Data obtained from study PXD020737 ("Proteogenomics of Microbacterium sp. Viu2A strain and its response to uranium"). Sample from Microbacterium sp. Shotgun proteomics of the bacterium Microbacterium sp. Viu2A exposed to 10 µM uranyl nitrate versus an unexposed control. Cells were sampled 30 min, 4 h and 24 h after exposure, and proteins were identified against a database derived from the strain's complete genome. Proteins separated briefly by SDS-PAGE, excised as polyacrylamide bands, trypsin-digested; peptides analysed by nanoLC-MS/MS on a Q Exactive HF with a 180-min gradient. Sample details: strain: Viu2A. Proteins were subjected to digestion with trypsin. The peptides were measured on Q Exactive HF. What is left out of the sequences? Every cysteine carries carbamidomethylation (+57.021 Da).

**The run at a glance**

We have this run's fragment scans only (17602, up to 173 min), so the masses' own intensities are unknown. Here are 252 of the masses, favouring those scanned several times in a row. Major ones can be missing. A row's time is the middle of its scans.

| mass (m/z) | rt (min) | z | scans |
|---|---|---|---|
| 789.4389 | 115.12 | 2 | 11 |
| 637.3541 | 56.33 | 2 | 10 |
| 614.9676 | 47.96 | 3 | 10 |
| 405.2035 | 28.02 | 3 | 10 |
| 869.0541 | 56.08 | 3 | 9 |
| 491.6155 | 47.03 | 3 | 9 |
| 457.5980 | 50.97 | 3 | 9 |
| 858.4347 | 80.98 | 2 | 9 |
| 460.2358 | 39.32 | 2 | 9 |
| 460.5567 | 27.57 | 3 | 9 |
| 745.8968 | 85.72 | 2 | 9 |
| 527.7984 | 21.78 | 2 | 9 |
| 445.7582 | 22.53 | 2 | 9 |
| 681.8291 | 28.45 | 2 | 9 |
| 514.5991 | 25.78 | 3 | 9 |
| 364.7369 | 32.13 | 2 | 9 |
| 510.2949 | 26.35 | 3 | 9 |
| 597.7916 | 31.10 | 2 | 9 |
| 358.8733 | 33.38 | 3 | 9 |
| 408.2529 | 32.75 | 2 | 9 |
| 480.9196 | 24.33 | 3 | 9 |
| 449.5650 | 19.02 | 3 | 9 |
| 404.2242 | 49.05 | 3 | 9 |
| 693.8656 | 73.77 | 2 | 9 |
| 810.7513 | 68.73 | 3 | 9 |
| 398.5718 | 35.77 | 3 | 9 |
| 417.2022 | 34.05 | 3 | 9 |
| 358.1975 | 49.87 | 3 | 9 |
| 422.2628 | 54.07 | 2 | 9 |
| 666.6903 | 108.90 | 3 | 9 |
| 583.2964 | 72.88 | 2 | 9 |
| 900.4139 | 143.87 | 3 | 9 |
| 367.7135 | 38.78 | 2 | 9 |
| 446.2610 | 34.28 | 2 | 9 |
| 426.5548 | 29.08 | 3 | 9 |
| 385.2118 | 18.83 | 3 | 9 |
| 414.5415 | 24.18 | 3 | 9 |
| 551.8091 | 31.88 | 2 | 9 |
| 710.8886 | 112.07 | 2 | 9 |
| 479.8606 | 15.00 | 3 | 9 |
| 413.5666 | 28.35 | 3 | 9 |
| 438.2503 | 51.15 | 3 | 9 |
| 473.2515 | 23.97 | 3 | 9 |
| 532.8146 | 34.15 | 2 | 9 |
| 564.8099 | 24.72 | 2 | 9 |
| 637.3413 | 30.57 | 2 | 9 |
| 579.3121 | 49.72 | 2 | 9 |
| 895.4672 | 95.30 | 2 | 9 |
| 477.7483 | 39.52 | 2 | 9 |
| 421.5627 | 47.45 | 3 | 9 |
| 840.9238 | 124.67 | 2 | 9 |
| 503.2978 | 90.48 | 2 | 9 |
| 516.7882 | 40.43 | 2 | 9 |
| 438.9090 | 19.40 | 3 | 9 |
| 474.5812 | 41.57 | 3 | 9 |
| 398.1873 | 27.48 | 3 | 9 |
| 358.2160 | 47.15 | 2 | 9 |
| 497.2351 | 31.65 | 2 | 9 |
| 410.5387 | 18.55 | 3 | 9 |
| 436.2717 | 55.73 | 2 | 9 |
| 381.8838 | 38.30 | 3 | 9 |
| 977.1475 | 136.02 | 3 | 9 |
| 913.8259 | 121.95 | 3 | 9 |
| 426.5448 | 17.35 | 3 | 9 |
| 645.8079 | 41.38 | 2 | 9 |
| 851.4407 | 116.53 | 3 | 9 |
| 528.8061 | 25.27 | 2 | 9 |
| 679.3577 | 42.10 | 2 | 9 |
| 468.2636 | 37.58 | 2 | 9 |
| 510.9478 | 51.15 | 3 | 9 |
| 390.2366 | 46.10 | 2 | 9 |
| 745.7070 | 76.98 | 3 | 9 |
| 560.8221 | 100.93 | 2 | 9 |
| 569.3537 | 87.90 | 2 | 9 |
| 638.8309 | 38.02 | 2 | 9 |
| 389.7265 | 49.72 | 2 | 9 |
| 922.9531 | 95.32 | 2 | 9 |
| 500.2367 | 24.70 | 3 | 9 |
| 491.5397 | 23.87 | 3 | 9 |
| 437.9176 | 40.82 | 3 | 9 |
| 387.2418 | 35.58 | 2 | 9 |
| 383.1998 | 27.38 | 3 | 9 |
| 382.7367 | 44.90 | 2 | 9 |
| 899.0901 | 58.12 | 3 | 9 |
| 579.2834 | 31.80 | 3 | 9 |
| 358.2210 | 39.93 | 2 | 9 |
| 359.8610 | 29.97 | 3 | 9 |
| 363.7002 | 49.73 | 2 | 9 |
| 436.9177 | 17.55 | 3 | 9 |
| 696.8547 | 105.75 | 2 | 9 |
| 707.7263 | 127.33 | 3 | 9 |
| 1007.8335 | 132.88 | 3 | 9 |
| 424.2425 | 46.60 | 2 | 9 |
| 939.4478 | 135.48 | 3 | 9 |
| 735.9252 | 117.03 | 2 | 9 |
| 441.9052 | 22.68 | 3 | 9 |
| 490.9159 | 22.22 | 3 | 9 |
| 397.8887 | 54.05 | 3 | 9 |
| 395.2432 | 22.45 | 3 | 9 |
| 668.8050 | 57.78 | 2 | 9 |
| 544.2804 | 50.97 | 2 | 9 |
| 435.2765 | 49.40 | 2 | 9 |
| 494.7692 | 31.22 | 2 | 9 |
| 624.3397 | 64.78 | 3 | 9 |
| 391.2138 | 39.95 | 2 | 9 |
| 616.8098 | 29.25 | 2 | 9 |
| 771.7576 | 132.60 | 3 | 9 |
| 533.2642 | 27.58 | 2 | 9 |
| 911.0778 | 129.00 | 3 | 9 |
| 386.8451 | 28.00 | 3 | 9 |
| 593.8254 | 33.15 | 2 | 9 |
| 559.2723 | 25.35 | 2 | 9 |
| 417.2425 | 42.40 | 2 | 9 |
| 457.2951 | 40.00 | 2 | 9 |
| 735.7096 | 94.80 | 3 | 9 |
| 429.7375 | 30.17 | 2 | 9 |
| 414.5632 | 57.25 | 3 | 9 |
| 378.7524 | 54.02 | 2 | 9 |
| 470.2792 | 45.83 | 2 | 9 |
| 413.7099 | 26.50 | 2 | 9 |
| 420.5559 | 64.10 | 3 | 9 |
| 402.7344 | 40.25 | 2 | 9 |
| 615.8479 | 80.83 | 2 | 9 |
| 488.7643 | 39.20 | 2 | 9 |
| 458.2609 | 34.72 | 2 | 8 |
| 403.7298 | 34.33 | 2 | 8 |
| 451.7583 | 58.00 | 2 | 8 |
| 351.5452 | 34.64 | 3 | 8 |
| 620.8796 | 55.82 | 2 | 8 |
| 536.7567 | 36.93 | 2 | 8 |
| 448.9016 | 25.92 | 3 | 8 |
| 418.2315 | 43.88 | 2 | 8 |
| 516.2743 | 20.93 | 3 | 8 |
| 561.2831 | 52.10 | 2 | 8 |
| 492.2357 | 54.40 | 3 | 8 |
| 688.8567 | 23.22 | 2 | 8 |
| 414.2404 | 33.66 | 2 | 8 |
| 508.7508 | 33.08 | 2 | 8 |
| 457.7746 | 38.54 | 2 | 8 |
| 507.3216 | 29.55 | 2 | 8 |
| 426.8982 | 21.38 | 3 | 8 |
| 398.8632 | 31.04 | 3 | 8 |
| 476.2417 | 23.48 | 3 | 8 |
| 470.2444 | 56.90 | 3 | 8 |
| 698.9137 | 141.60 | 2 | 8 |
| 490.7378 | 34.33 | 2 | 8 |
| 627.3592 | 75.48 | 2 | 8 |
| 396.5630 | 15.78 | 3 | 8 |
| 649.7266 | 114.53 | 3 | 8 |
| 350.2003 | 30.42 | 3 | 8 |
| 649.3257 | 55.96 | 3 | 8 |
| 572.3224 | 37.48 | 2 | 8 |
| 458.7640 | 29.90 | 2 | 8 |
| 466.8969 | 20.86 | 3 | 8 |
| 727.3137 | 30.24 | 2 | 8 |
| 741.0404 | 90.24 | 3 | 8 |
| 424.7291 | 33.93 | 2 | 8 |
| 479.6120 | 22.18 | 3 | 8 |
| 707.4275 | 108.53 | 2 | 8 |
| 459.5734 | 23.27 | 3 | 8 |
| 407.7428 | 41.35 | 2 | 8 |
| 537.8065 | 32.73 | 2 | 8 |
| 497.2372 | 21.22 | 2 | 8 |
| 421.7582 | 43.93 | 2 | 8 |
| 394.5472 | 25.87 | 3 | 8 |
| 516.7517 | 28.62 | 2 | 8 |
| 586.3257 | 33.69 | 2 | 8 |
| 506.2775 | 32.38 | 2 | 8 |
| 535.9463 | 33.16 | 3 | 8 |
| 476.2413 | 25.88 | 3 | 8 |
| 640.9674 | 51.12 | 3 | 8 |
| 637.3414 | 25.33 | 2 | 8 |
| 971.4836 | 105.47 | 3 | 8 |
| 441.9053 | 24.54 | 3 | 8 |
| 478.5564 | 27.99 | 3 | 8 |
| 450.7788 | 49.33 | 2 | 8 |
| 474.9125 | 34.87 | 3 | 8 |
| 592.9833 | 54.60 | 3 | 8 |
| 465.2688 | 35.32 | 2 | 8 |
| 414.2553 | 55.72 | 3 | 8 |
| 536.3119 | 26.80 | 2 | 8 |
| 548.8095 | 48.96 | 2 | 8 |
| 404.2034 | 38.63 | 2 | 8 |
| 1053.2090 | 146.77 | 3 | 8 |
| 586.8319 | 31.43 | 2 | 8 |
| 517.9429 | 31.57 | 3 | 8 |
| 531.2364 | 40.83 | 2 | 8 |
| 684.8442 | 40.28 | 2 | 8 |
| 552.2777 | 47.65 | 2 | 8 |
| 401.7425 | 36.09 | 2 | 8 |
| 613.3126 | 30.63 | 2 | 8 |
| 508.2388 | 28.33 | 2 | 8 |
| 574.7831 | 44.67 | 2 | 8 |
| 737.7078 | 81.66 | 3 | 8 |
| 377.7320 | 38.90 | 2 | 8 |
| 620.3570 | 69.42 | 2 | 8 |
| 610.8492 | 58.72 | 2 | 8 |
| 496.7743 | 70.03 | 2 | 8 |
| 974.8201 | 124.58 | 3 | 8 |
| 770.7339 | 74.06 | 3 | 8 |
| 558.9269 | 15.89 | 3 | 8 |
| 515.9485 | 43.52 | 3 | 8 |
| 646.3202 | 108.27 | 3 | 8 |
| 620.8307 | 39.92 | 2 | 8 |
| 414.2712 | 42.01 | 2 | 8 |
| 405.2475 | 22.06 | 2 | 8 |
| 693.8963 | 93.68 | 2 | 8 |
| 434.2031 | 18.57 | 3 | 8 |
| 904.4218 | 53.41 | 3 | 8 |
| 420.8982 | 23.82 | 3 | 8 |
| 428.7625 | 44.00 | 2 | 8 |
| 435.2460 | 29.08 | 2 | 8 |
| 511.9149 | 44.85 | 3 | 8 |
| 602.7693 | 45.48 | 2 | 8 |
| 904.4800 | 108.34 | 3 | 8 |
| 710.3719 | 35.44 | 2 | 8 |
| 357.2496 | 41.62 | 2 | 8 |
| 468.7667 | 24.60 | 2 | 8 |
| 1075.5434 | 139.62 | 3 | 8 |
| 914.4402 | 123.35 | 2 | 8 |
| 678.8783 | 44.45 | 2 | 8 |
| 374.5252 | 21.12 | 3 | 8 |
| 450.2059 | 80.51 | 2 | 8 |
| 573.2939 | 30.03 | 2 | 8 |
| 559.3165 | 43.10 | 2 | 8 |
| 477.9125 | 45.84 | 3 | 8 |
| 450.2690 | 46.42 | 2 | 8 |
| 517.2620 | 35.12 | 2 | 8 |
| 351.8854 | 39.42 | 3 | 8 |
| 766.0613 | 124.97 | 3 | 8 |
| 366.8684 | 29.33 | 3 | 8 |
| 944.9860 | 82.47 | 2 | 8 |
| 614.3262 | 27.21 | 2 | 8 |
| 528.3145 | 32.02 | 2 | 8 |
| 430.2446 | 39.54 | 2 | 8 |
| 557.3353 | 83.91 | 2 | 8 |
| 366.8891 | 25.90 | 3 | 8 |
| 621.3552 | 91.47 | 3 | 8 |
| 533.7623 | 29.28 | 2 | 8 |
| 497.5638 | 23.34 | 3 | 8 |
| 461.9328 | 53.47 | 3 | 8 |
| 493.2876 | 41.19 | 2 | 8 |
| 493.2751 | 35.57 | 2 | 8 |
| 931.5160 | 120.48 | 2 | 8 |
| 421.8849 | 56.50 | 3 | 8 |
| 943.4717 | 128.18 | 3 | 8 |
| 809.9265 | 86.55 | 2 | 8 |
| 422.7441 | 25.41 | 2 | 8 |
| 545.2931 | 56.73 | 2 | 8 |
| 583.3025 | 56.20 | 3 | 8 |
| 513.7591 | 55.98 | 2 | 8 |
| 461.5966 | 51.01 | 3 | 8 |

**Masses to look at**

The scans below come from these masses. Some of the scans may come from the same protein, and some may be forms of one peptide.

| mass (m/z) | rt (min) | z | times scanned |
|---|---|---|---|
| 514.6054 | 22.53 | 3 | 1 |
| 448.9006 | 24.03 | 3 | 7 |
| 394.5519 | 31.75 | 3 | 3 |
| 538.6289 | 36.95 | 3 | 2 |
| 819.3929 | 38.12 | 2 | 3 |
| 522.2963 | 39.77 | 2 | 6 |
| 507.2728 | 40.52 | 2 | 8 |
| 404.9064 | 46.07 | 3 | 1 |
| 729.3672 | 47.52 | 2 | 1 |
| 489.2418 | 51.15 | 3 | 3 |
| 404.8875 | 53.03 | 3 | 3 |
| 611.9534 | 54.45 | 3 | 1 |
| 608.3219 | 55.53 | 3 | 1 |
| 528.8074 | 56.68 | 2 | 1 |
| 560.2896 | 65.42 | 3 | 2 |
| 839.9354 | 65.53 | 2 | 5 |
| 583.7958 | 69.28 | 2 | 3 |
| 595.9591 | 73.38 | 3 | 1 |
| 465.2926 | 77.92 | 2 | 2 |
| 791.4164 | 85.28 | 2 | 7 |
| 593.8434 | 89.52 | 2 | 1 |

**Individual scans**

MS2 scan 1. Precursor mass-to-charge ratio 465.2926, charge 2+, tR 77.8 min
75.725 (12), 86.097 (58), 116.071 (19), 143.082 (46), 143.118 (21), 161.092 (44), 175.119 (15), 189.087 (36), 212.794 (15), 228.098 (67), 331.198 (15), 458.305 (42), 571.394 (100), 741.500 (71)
Annotated peaks:
86.097	imm. L/I
161.092	a2+
175.119	y1+
189.087	b2+
228.098	b3-H2O+
458.305	y4+
571.394	y5+
741.500	y7+
Assignment: STGILAVLR [0.99]
Protein: 2-dehydro-3-deoxy-phosphogluconate aldolase (kdgA, A0A4Y4B9K8, Microbacterium maritypicum)

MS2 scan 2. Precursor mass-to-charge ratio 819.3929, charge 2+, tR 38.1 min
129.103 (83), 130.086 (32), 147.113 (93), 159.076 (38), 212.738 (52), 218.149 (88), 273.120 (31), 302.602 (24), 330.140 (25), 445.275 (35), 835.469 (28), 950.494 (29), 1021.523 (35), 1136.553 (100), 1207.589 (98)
Annotated peaks:
129.103	y1-H2O+
130.086	y1-NH3+
147.113	y1+
159.076	b2+
218.149	y2+
273.120	internal-GNT
330.140	b4+
445.275	y4+
835.469	y7+
950.494	y8+
1021.523	y9+
1136.553	y10+
1207.589	y11+
Assignment: ASGNTADADKFDNLAK [0.99]
Protein: PspA/IM30 family protein (F6W70_06225, A0AAD3X4A0, Microbacterium maritypicum)

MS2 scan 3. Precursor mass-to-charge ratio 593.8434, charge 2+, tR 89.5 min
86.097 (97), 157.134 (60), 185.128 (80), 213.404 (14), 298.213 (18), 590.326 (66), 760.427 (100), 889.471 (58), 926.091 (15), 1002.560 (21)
Annotated peaks:
86.097	imm. L/I
157.134	a2+
185.128	b2+
298.213	b3+
590.326	y6+
760.427	y8+
889.471	y9+
1002.560	y10+
Assignment: ALLEGLSALSGR [0.90]
Protein: M20/M25/M40 family metallo-hydrolase (NMQ05_09200, A0ACD4BAY0, Microbacterium maritypicum)

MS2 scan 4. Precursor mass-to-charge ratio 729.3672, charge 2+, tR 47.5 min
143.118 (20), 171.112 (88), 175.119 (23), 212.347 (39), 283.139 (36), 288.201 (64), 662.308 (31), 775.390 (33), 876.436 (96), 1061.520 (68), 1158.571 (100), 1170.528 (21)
Annotated peaks:
143.118	a2+
171.112	b2+
175.119	y1+
283.139	internal-PGQ
662.308	y6+
775.390	y7+
876.436	y8+
1061.520	y10+
1158.571	y11+
Assignment: VAEPGQTLSDDVAR [0.99]
Protein: O-succinylbenzoate synthase (NMQ05_03795, A0ACD4B8Q7, Microbacterium maritypicum)

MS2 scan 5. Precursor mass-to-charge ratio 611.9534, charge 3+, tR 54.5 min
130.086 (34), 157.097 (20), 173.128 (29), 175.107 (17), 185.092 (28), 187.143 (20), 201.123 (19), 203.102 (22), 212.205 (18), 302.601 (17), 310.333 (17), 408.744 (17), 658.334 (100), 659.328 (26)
Annotated peaks:
175.107	a2+
185.092	b2-H2O+
203.102	b2+
658.334	y6+
Assignment: TTEDIFTGSSHPMPTGR [0.60]
Protein: Acyl-CoA thioesterase 2 (F6W70_07915, A0AAD3X4U4, Microbacterium maritypicum), if the peptide is right

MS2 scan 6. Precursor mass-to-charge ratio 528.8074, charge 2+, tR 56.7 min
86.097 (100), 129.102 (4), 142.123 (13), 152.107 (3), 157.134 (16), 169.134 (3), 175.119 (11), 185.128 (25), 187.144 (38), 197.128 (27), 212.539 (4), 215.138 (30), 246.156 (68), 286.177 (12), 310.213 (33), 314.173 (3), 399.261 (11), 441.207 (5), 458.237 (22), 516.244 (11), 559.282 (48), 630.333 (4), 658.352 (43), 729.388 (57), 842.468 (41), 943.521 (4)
Annotated peaks:
86.097	imm. L/I
157.134	internal-LA-CO
175.119	y1+
185.128	internal-LA
187.144	a2+
197.128	b2-H2O+
215.138	b2+
246.156	y2+
286.177	internal-TLA
310.213	b3-H2O+
399.261	b4+
441.207	y4-NH3+
458.237	y4+
559.282	y5+
658.352	y6+
729.388	y7+
842.468	y8+
943.521	y9+
Assignment: LTLAVTPDAR [0.99]
Protein: AAA domain-containing protein (F6W70_00990, A0AAD3ZYJ2, Microbacterium maritypicum)

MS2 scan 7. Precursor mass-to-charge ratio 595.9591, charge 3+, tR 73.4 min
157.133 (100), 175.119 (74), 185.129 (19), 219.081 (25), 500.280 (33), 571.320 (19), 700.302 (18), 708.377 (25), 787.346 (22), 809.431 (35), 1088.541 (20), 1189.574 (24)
Annotated peaks:
157.133	internal-LA-CO
175.119	y1+
185.129	internal-LA
219.081	b2+
500.280	y4+
571.320	y5+
708.377	y6+
809.431	y7+
Assignment: MSLAAGADM[+15.9949]ITHAPLDR [0.75] / M[+15.9949]SLAAGADMITHAPLDR [0.10]
Positional isomers that this scan does not fully resolve.
Protein: Amidohydrolase (DC432_14890, A0A2T7VZK8, Microbacterium testaceum)

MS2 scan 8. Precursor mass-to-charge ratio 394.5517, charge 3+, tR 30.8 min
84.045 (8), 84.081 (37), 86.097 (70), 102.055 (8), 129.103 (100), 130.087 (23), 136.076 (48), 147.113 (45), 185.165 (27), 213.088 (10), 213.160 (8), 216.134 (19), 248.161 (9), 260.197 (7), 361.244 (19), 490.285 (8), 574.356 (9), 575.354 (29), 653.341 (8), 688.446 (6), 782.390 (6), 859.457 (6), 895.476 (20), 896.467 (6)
Annotated peaks:
84.045	imm. E-H2O
84.081	imm. K-NH3
86.097	imm. L/I
102.055	imm. E
129.103	y1-H2O+
130.087	y1-NH3+
136.076	imm. Y
147.113	y1+
216.134	internal-SK
260.197	y2+
361.244	y3+
490.285	y4+
782.390	y6+
895.476	y7+
Assignment: ASKLEYETIK [0.99]
Protein: AAA domain-containing protein (F6W70_00990, A0AAD3ZYJ2, Microbacterium maritypicum)

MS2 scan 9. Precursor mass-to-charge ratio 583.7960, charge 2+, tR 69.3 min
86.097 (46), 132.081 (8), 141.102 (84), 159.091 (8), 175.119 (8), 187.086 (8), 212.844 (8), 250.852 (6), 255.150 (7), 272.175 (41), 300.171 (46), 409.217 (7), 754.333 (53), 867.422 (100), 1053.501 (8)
Annotated peaks:
86.097	imm. L/I
159.091	imm. W
175.119	y1+
272.175	a2+
300.171	b2+
409.217	y3+
754.333	y6+
867.422	y7+
1053.501	y8+
Assignment: IWLSEEYAR [0.99]
Protein: branched-chain-amino-acid transaminase (ilvE, A0A4Y4B6E4, Microbacterium maritypicum)

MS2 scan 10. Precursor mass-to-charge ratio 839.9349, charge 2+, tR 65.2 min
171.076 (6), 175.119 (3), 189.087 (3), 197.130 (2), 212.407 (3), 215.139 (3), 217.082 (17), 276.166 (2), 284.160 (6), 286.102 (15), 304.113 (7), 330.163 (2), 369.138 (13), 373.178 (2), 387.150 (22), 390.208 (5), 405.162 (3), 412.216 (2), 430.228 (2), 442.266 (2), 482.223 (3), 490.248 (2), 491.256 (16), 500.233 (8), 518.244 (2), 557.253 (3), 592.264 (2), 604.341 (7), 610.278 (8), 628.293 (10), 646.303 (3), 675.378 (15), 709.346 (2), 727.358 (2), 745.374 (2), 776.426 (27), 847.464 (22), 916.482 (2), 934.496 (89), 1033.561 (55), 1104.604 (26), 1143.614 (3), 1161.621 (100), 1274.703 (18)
Annotated peaks:
175.119	y1+
189.087	a2+
197.130	internal-TL-H2O
215.139	internal-TL
217.082	b2+
276.166	y2+
286.102	b3-H2O+
304.113	b3+
373.178	y3-NH3+
387.150	b4-H2O+
390.208	y3+
405.162	b4+
430.228	internal-ITNT
490.248	a5+
491.256	y4+
500.233	b5-H2O+
518.244	b5+
557.253	b6-H2O+
604.341	y5+
628.293	b7-H2O+
646.303	b7+
675.378	y6+
727.358	b8-H2O+
745.374	b8+
776.426	y7+
847.464	y8+
916.482	y9-H2O+
934.496	y9+
1033.561	y10+
1104.604	y11+
1143.614	y12-H2O+
1161.621	y12+
1274.703	y13+
Assignment: TDSTLGAVSATAITNTR [0.99]
Protein: Amidohydrolase (DC432_14890, A0A2T7VZK8, Microbacterium testaceum)

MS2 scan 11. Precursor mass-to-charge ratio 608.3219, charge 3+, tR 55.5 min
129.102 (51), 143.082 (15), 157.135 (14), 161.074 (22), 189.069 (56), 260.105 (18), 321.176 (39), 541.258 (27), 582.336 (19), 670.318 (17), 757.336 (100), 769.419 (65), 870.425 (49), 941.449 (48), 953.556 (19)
Annotated peaks:
129.102	y1-H2O+
321.176	y3+
541.258	y5+
670.318	y6+
757.336	y7+
769.419	b8+
870.425	y8+
941.449	y9+
953.556	b10+
Assignment: LKAGNGEVIAISEGYSSK [0.90]
Protein: UPF0339 protein (F6W70_13280, A0A4Y4BAU2, Microbacterium maritypicum)

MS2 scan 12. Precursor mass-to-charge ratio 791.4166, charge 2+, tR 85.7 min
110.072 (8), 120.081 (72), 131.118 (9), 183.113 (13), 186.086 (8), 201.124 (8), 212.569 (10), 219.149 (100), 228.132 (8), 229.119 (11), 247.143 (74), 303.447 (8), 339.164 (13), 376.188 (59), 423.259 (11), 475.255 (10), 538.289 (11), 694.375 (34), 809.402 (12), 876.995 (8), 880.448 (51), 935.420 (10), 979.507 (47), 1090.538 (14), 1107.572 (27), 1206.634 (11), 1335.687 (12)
Annotated peaks:
120.081	imm. F
201.124	internal-VE-CO
219.149	a2+
228.132	internal-VQ
229.119	internal-VE
247.143	b2+
376.188	b3+
423.259	y3+
475.255	b4+
538.289	y4+
694.375	y6+
809.402	y7+
880.448	y8+
979.507	y9+
1090.538	y10-NH3+
1107.572	y10+
1206.634	y11+
1335.687	y12+
Assignment: FVEVQVADGVDYIK [0.90]
Protein: Amidohydrolase (DC432_14890, A0A2T7VZK8, Microbacterium testaceum)

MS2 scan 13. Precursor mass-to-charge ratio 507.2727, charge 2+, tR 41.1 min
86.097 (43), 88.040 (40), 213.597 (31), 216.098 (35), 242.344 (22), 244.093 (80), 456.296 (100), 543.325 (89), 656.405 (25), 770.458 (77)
Annotated peaks:
86.097	imm. L/I
216.098	a2+
244.093	b2+
456.296	y4+
543.325	y5+
656.405	y6+
770.458	y7+
Assignment: NENLSPLAR [0.99]
Protein: Glycine--tRNA ligase (NMQ05_16380, A0ACD4B4R8, Microbacterium maritypicum)

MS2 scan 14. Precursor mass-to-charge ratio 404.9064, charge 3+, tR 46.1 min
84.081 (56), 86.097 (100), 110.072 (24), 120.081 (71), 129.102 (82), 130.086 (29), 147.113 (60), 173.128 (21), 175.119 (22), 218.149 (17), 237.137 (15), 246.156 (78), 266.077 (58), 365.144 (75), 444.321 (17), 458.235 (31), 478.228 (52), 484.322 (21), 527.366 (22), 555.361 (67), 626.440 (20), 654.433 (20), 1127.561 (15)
Compared with scan 6, this peptide measures about 156.10 Da heavier. Recurring here: that scan's y1+, y2+ and y4+. Moved by the same mass: that scan's b4+ to 555.361 (b5+ here).
Annotated peaks:
86.097	imm. L/I
175.119	y1+
246.156	y2+
458.235	y4+
484.322	b4+
527.366	a5+
555.361	b5+
654.433	b6+
Assignment: RLTLAVTPDAR [0.99]
Protein: AAA domain-containing protein (F6W70_00990, A0AAD3ZYJ2, Microbacterium maritypicum)

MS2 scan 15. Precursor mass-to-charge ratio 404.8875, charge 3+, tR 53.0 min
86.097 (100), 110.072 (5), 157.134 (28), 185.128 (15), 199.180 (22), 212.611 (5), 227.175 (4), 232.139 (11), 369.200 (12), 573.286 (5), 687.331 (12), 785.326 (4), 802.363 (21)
Annotated peaks:
86.097	imm. L/I
110.072	imm. H
157.134	internal-LA-CO
185.128	internal-LA
199.180	a2+
227.175	b2+
232.139	y2+
369.200	y3+
573.286	y5+
687.331	y6+
785.326	y7-NH3+
802.363	y7+
Assignment: ILALDNGFHGR [0.99]
Protein: Acetylornithine transaminase (F6W70_15670, A0AAD3X1Z7, Microbacterium maritypicum)

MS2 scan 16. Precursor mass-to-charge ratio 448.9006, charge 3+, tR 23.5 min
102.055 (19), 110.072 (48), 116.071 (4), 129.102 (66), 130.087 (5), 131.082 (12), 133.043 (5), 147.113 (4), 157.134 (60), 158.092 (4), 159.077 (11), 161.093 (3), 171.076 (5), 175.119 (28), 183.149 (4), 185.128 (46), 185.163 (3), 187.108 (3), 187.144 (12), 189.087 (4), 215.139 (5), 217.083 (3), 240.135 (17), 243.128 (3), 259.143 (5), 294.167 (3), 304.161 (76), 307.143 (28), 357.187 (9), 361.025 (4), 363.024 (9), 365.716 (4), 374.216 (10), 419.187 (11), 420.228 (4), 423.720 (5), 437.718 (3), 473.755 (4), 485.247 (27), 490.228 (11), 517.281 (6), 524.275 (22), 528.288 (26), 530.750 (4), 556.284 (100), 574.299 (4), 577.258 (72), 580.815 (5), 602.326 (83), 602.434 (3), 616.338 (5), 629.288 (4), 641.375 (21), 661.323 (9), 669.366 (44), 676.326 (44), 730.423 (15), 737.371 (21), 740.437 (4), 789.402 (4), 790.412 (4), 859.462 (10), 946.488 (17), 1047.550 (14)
Annotated peaks:
102.055	imm. E
158.092	y1-NH3+
175.119	y1+
243.128	b4++
304.161	y2+
357.187	b3+
419.187	y3+
485.247	b4+
490.228	y4+
528.288	a5+
556.284	b5+
577.258	y5+
641.375	a6+
669.366	b6+
676.326	y6+
789.402	y7+
Assignment: RAEQALVSADER [0.99]
Protein: Uncharacterized protein (NMQ05_11275, A0ACD4B225, Microbacterium maritypicum)
Further peaks fit a co-eluting peptide: IAITSEKPQTTR, 3+, precursor 448.92. Ions: b2+ 185.128, y5+ 602.326, y6+ 730.423, y7+ 859.462, y8+ 946.488

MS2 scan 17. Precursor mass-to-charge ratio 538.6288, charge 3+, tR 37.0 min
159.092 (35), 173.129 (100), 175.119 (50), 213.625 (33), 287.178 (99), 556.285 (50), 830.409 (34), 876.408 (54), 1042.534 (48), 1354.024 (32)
Annotated peaks:
175.119	y1+
287.178	y4++
556.285	b5+
Assignment: RAEQALVSADERIR [0.60]
Protein: Uncharacterized protein (NMQ05_11275, A0ACD4B225, Microbacterium maritypicum), if the peptide is right

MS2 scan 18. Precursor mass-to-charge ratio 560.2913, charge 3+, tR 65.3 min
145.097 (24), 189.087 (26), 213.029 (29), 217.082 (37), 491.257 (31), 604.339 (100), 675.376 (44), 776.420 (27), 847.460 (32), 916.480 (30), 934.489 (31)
The same neutral mass as scan 10, at another charge and at about the same time. Shared peaks include that scan's b2+, y4+, y5+, y6+, y7+, y8+ and y9+.
Annotated peaks:
189.087	a2+
217.082	b2+
491.257	y4+
604.339	y5+
675.376	y6+
776.420	y7+
847.460	y8+
916.480	y9-H2O+
934.489	y9+
Assignment: TDSTLGAVSATAITNTR [0.90]
Protein: Amidohydrolase (DC432_14890, A0A2T7VZK8, Microbacterium testaceum)

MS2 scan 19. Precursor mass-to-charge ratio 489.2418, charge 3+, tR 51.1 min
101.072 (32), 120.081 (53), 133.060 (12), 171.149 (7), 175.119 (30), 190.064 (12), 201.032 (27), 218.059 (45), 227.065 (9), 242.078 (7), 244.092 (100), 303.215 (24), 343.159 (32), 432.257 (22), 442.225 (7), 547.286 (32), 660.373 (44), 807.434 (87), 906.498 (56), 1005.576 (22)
Annotated peaks:
101.072	imm. Q
120.081	imm. F
175.119	y1+
190.064	a2+
218.059	b2+
244.092	internal-DQ
303.215	y2+
343.159	internal-DQV
432.257	y3+
547.286	y4+
660.373	y5+
807.434	y6+
906.498	y7+
1005.576	y8+
Assignment: GCDQVVFLDEKR [0.99]
Protein: branched-chain-amino-acid transaminase (ilvE, A0A4Y4B6E4, Microbacterium maritypicum)

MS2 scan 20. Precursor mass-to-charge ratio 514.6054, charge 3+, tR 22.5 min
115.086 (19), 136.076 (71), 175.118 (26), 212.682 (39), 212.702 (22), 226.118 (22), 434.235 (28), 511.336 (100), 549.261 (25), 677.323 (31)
Annotated peaks:
175.118	y1+
226.118	internal-PQ
434.235	y4+
511.336	b5+
549.261	y5+
677.323	y7+
Assignment: ARVIAPQEGADASTR [0.90]
Protein: Class I SAM-dependent RNA methyltransferase (F6W70_15270, A0AAD3X3B6, Microbacterium maritypicum)

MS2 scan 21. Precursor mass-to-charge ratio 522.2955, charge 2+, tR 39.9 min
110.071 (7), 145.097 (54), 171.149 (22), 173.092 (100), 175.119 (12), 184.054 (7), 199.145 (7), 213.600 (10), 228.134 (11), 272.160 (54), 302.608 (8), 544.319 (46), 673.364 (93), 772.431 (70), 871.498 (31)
Annotated peaks:
145.097	a2+
171.149	internal-VV-CO
173.092	b2+
175.119	y1+
199.145	internal-VV
272.160	b3+
544.319	y5+
673.364	y6+
772.431	y7+
871.498	y8+
Assignment: TAVVEGLAQR [0.99]
Protein: AAA domain-containing protein (F6W70_00990, A0AAD3ZYJ2, Microbacterium maritypicum)

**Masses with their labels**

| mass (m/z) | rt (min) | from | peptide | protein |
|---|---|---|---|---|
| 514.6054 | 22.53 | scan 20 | ARVIAPQEGADASTR | Class I SAM-dependent RNA methyltransferase (A0AAD3X3B6) |
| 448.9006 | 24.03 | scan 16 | RAEQALVSADER | Uncharacterized protein (A0ACD4B225) |
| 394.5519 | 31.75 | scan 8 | ASKLEYETIK | AAA domain-containing protein (A0AAD3ZYJ2) |
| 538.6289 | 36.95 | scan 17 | RAEQALVSADERIR (uncertain) | Uncharacterized protein (A0ACD4B225), if the peptide is right |
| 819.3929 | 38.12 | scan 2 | ASGNTADADKFDNLAK | PspA/IM30 family protein (A0AAD3X4A0) |
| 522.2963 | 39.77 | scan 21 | TAVVEGLAQR | AAA domain-containing protein (A0AAD3ZYJ2) |
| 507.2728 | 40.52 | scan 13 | NENLSPLAR | Glycine--tRNA ligase (A0ACD4B4R8) |
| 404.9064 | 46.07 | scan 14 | RLTLAVTPDAR | AAA domain-containing protein (A0AAD3ZYJ2) |
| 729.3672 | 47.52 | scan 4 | VAEPGQTLSDDVAR | O-succinylbenzoate synthase (A0ACD4B8Q7) |
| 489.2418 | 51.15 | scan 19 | GCDQVVFLDEKR | ilvE |
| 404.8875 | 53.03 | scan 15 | ILALDNGFHGR | Acetylornithine transaminase (A0AAD3X1Z7) |
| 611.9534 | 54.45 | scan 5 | TTEDIFTGSSHPMPTGR (uncertain) | Acyl-CoA thioesterase 2 (A0AAD3X4U4), if the peptide is right |
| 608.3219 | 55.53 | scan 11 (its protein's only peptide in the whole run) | LKAGNGEVIAISEGYSSK | UPF0339 protein (A0A4Y4BAU2) (rests on one peptide) |
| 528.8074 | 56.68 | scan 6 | LTLAVTPDAR | AAA domain-containing protein (A0AAD3ZYJ2) |
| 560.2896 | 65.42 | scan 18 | TDSTLGAVSATAITNTR | Amidohydrolase (A0A2T7VZK8) |
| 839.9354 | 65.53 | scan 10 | TDSTLGAVSATAITNTR | Amidohydrolase (A0A2T7VZK8) |
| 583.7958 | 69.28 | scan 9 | IWLSEEYAR | ilvE |
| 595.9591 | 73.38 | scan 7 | MSLAAGADM[+15.9949]ITHAPLDR (site uncertain) | Amidohydrolase (A0A2T7VZK8) |
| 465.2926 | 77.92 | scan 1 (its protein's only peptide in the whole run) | STGILAVLR | kdgA (rests on one peptide) |
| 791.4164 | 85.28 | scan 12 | FVEVQVADGVDYIK | Amidohydrolase (A0A2T7VZK8) |
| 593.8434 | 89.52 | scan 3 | ALLEGLSALSGR | M20/M25/M40 family metallo-hydrolase (A0ACD4BAY0) |

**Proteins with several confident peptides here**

- Scans 6, 8, 14 and 21: 4 peptides of AAA domain-containing protein (F6W70_00990, A0AAD3ZYJ2, Microbacterium maritypicum). These scans cover residues 69-78, 354-363 and 647-657 of its 735 residues.
- Scans 7, 10, 12 and 18: 3 peptides of Amidohydrolase (DC432_14890, A0A2T7VZK8, Microbacterium testaceum). These scans cover residues 2-18, 147-160 and 199-215 of its 388 residues.
- Scans 9 and 19: 2 peptides of branched-chain-amino-acid transaminase (ilvE, A0A4Y4B6E4, Microbacterium maritypicum). These scans cover residues 192-200 and 229-240 of its 366 residues.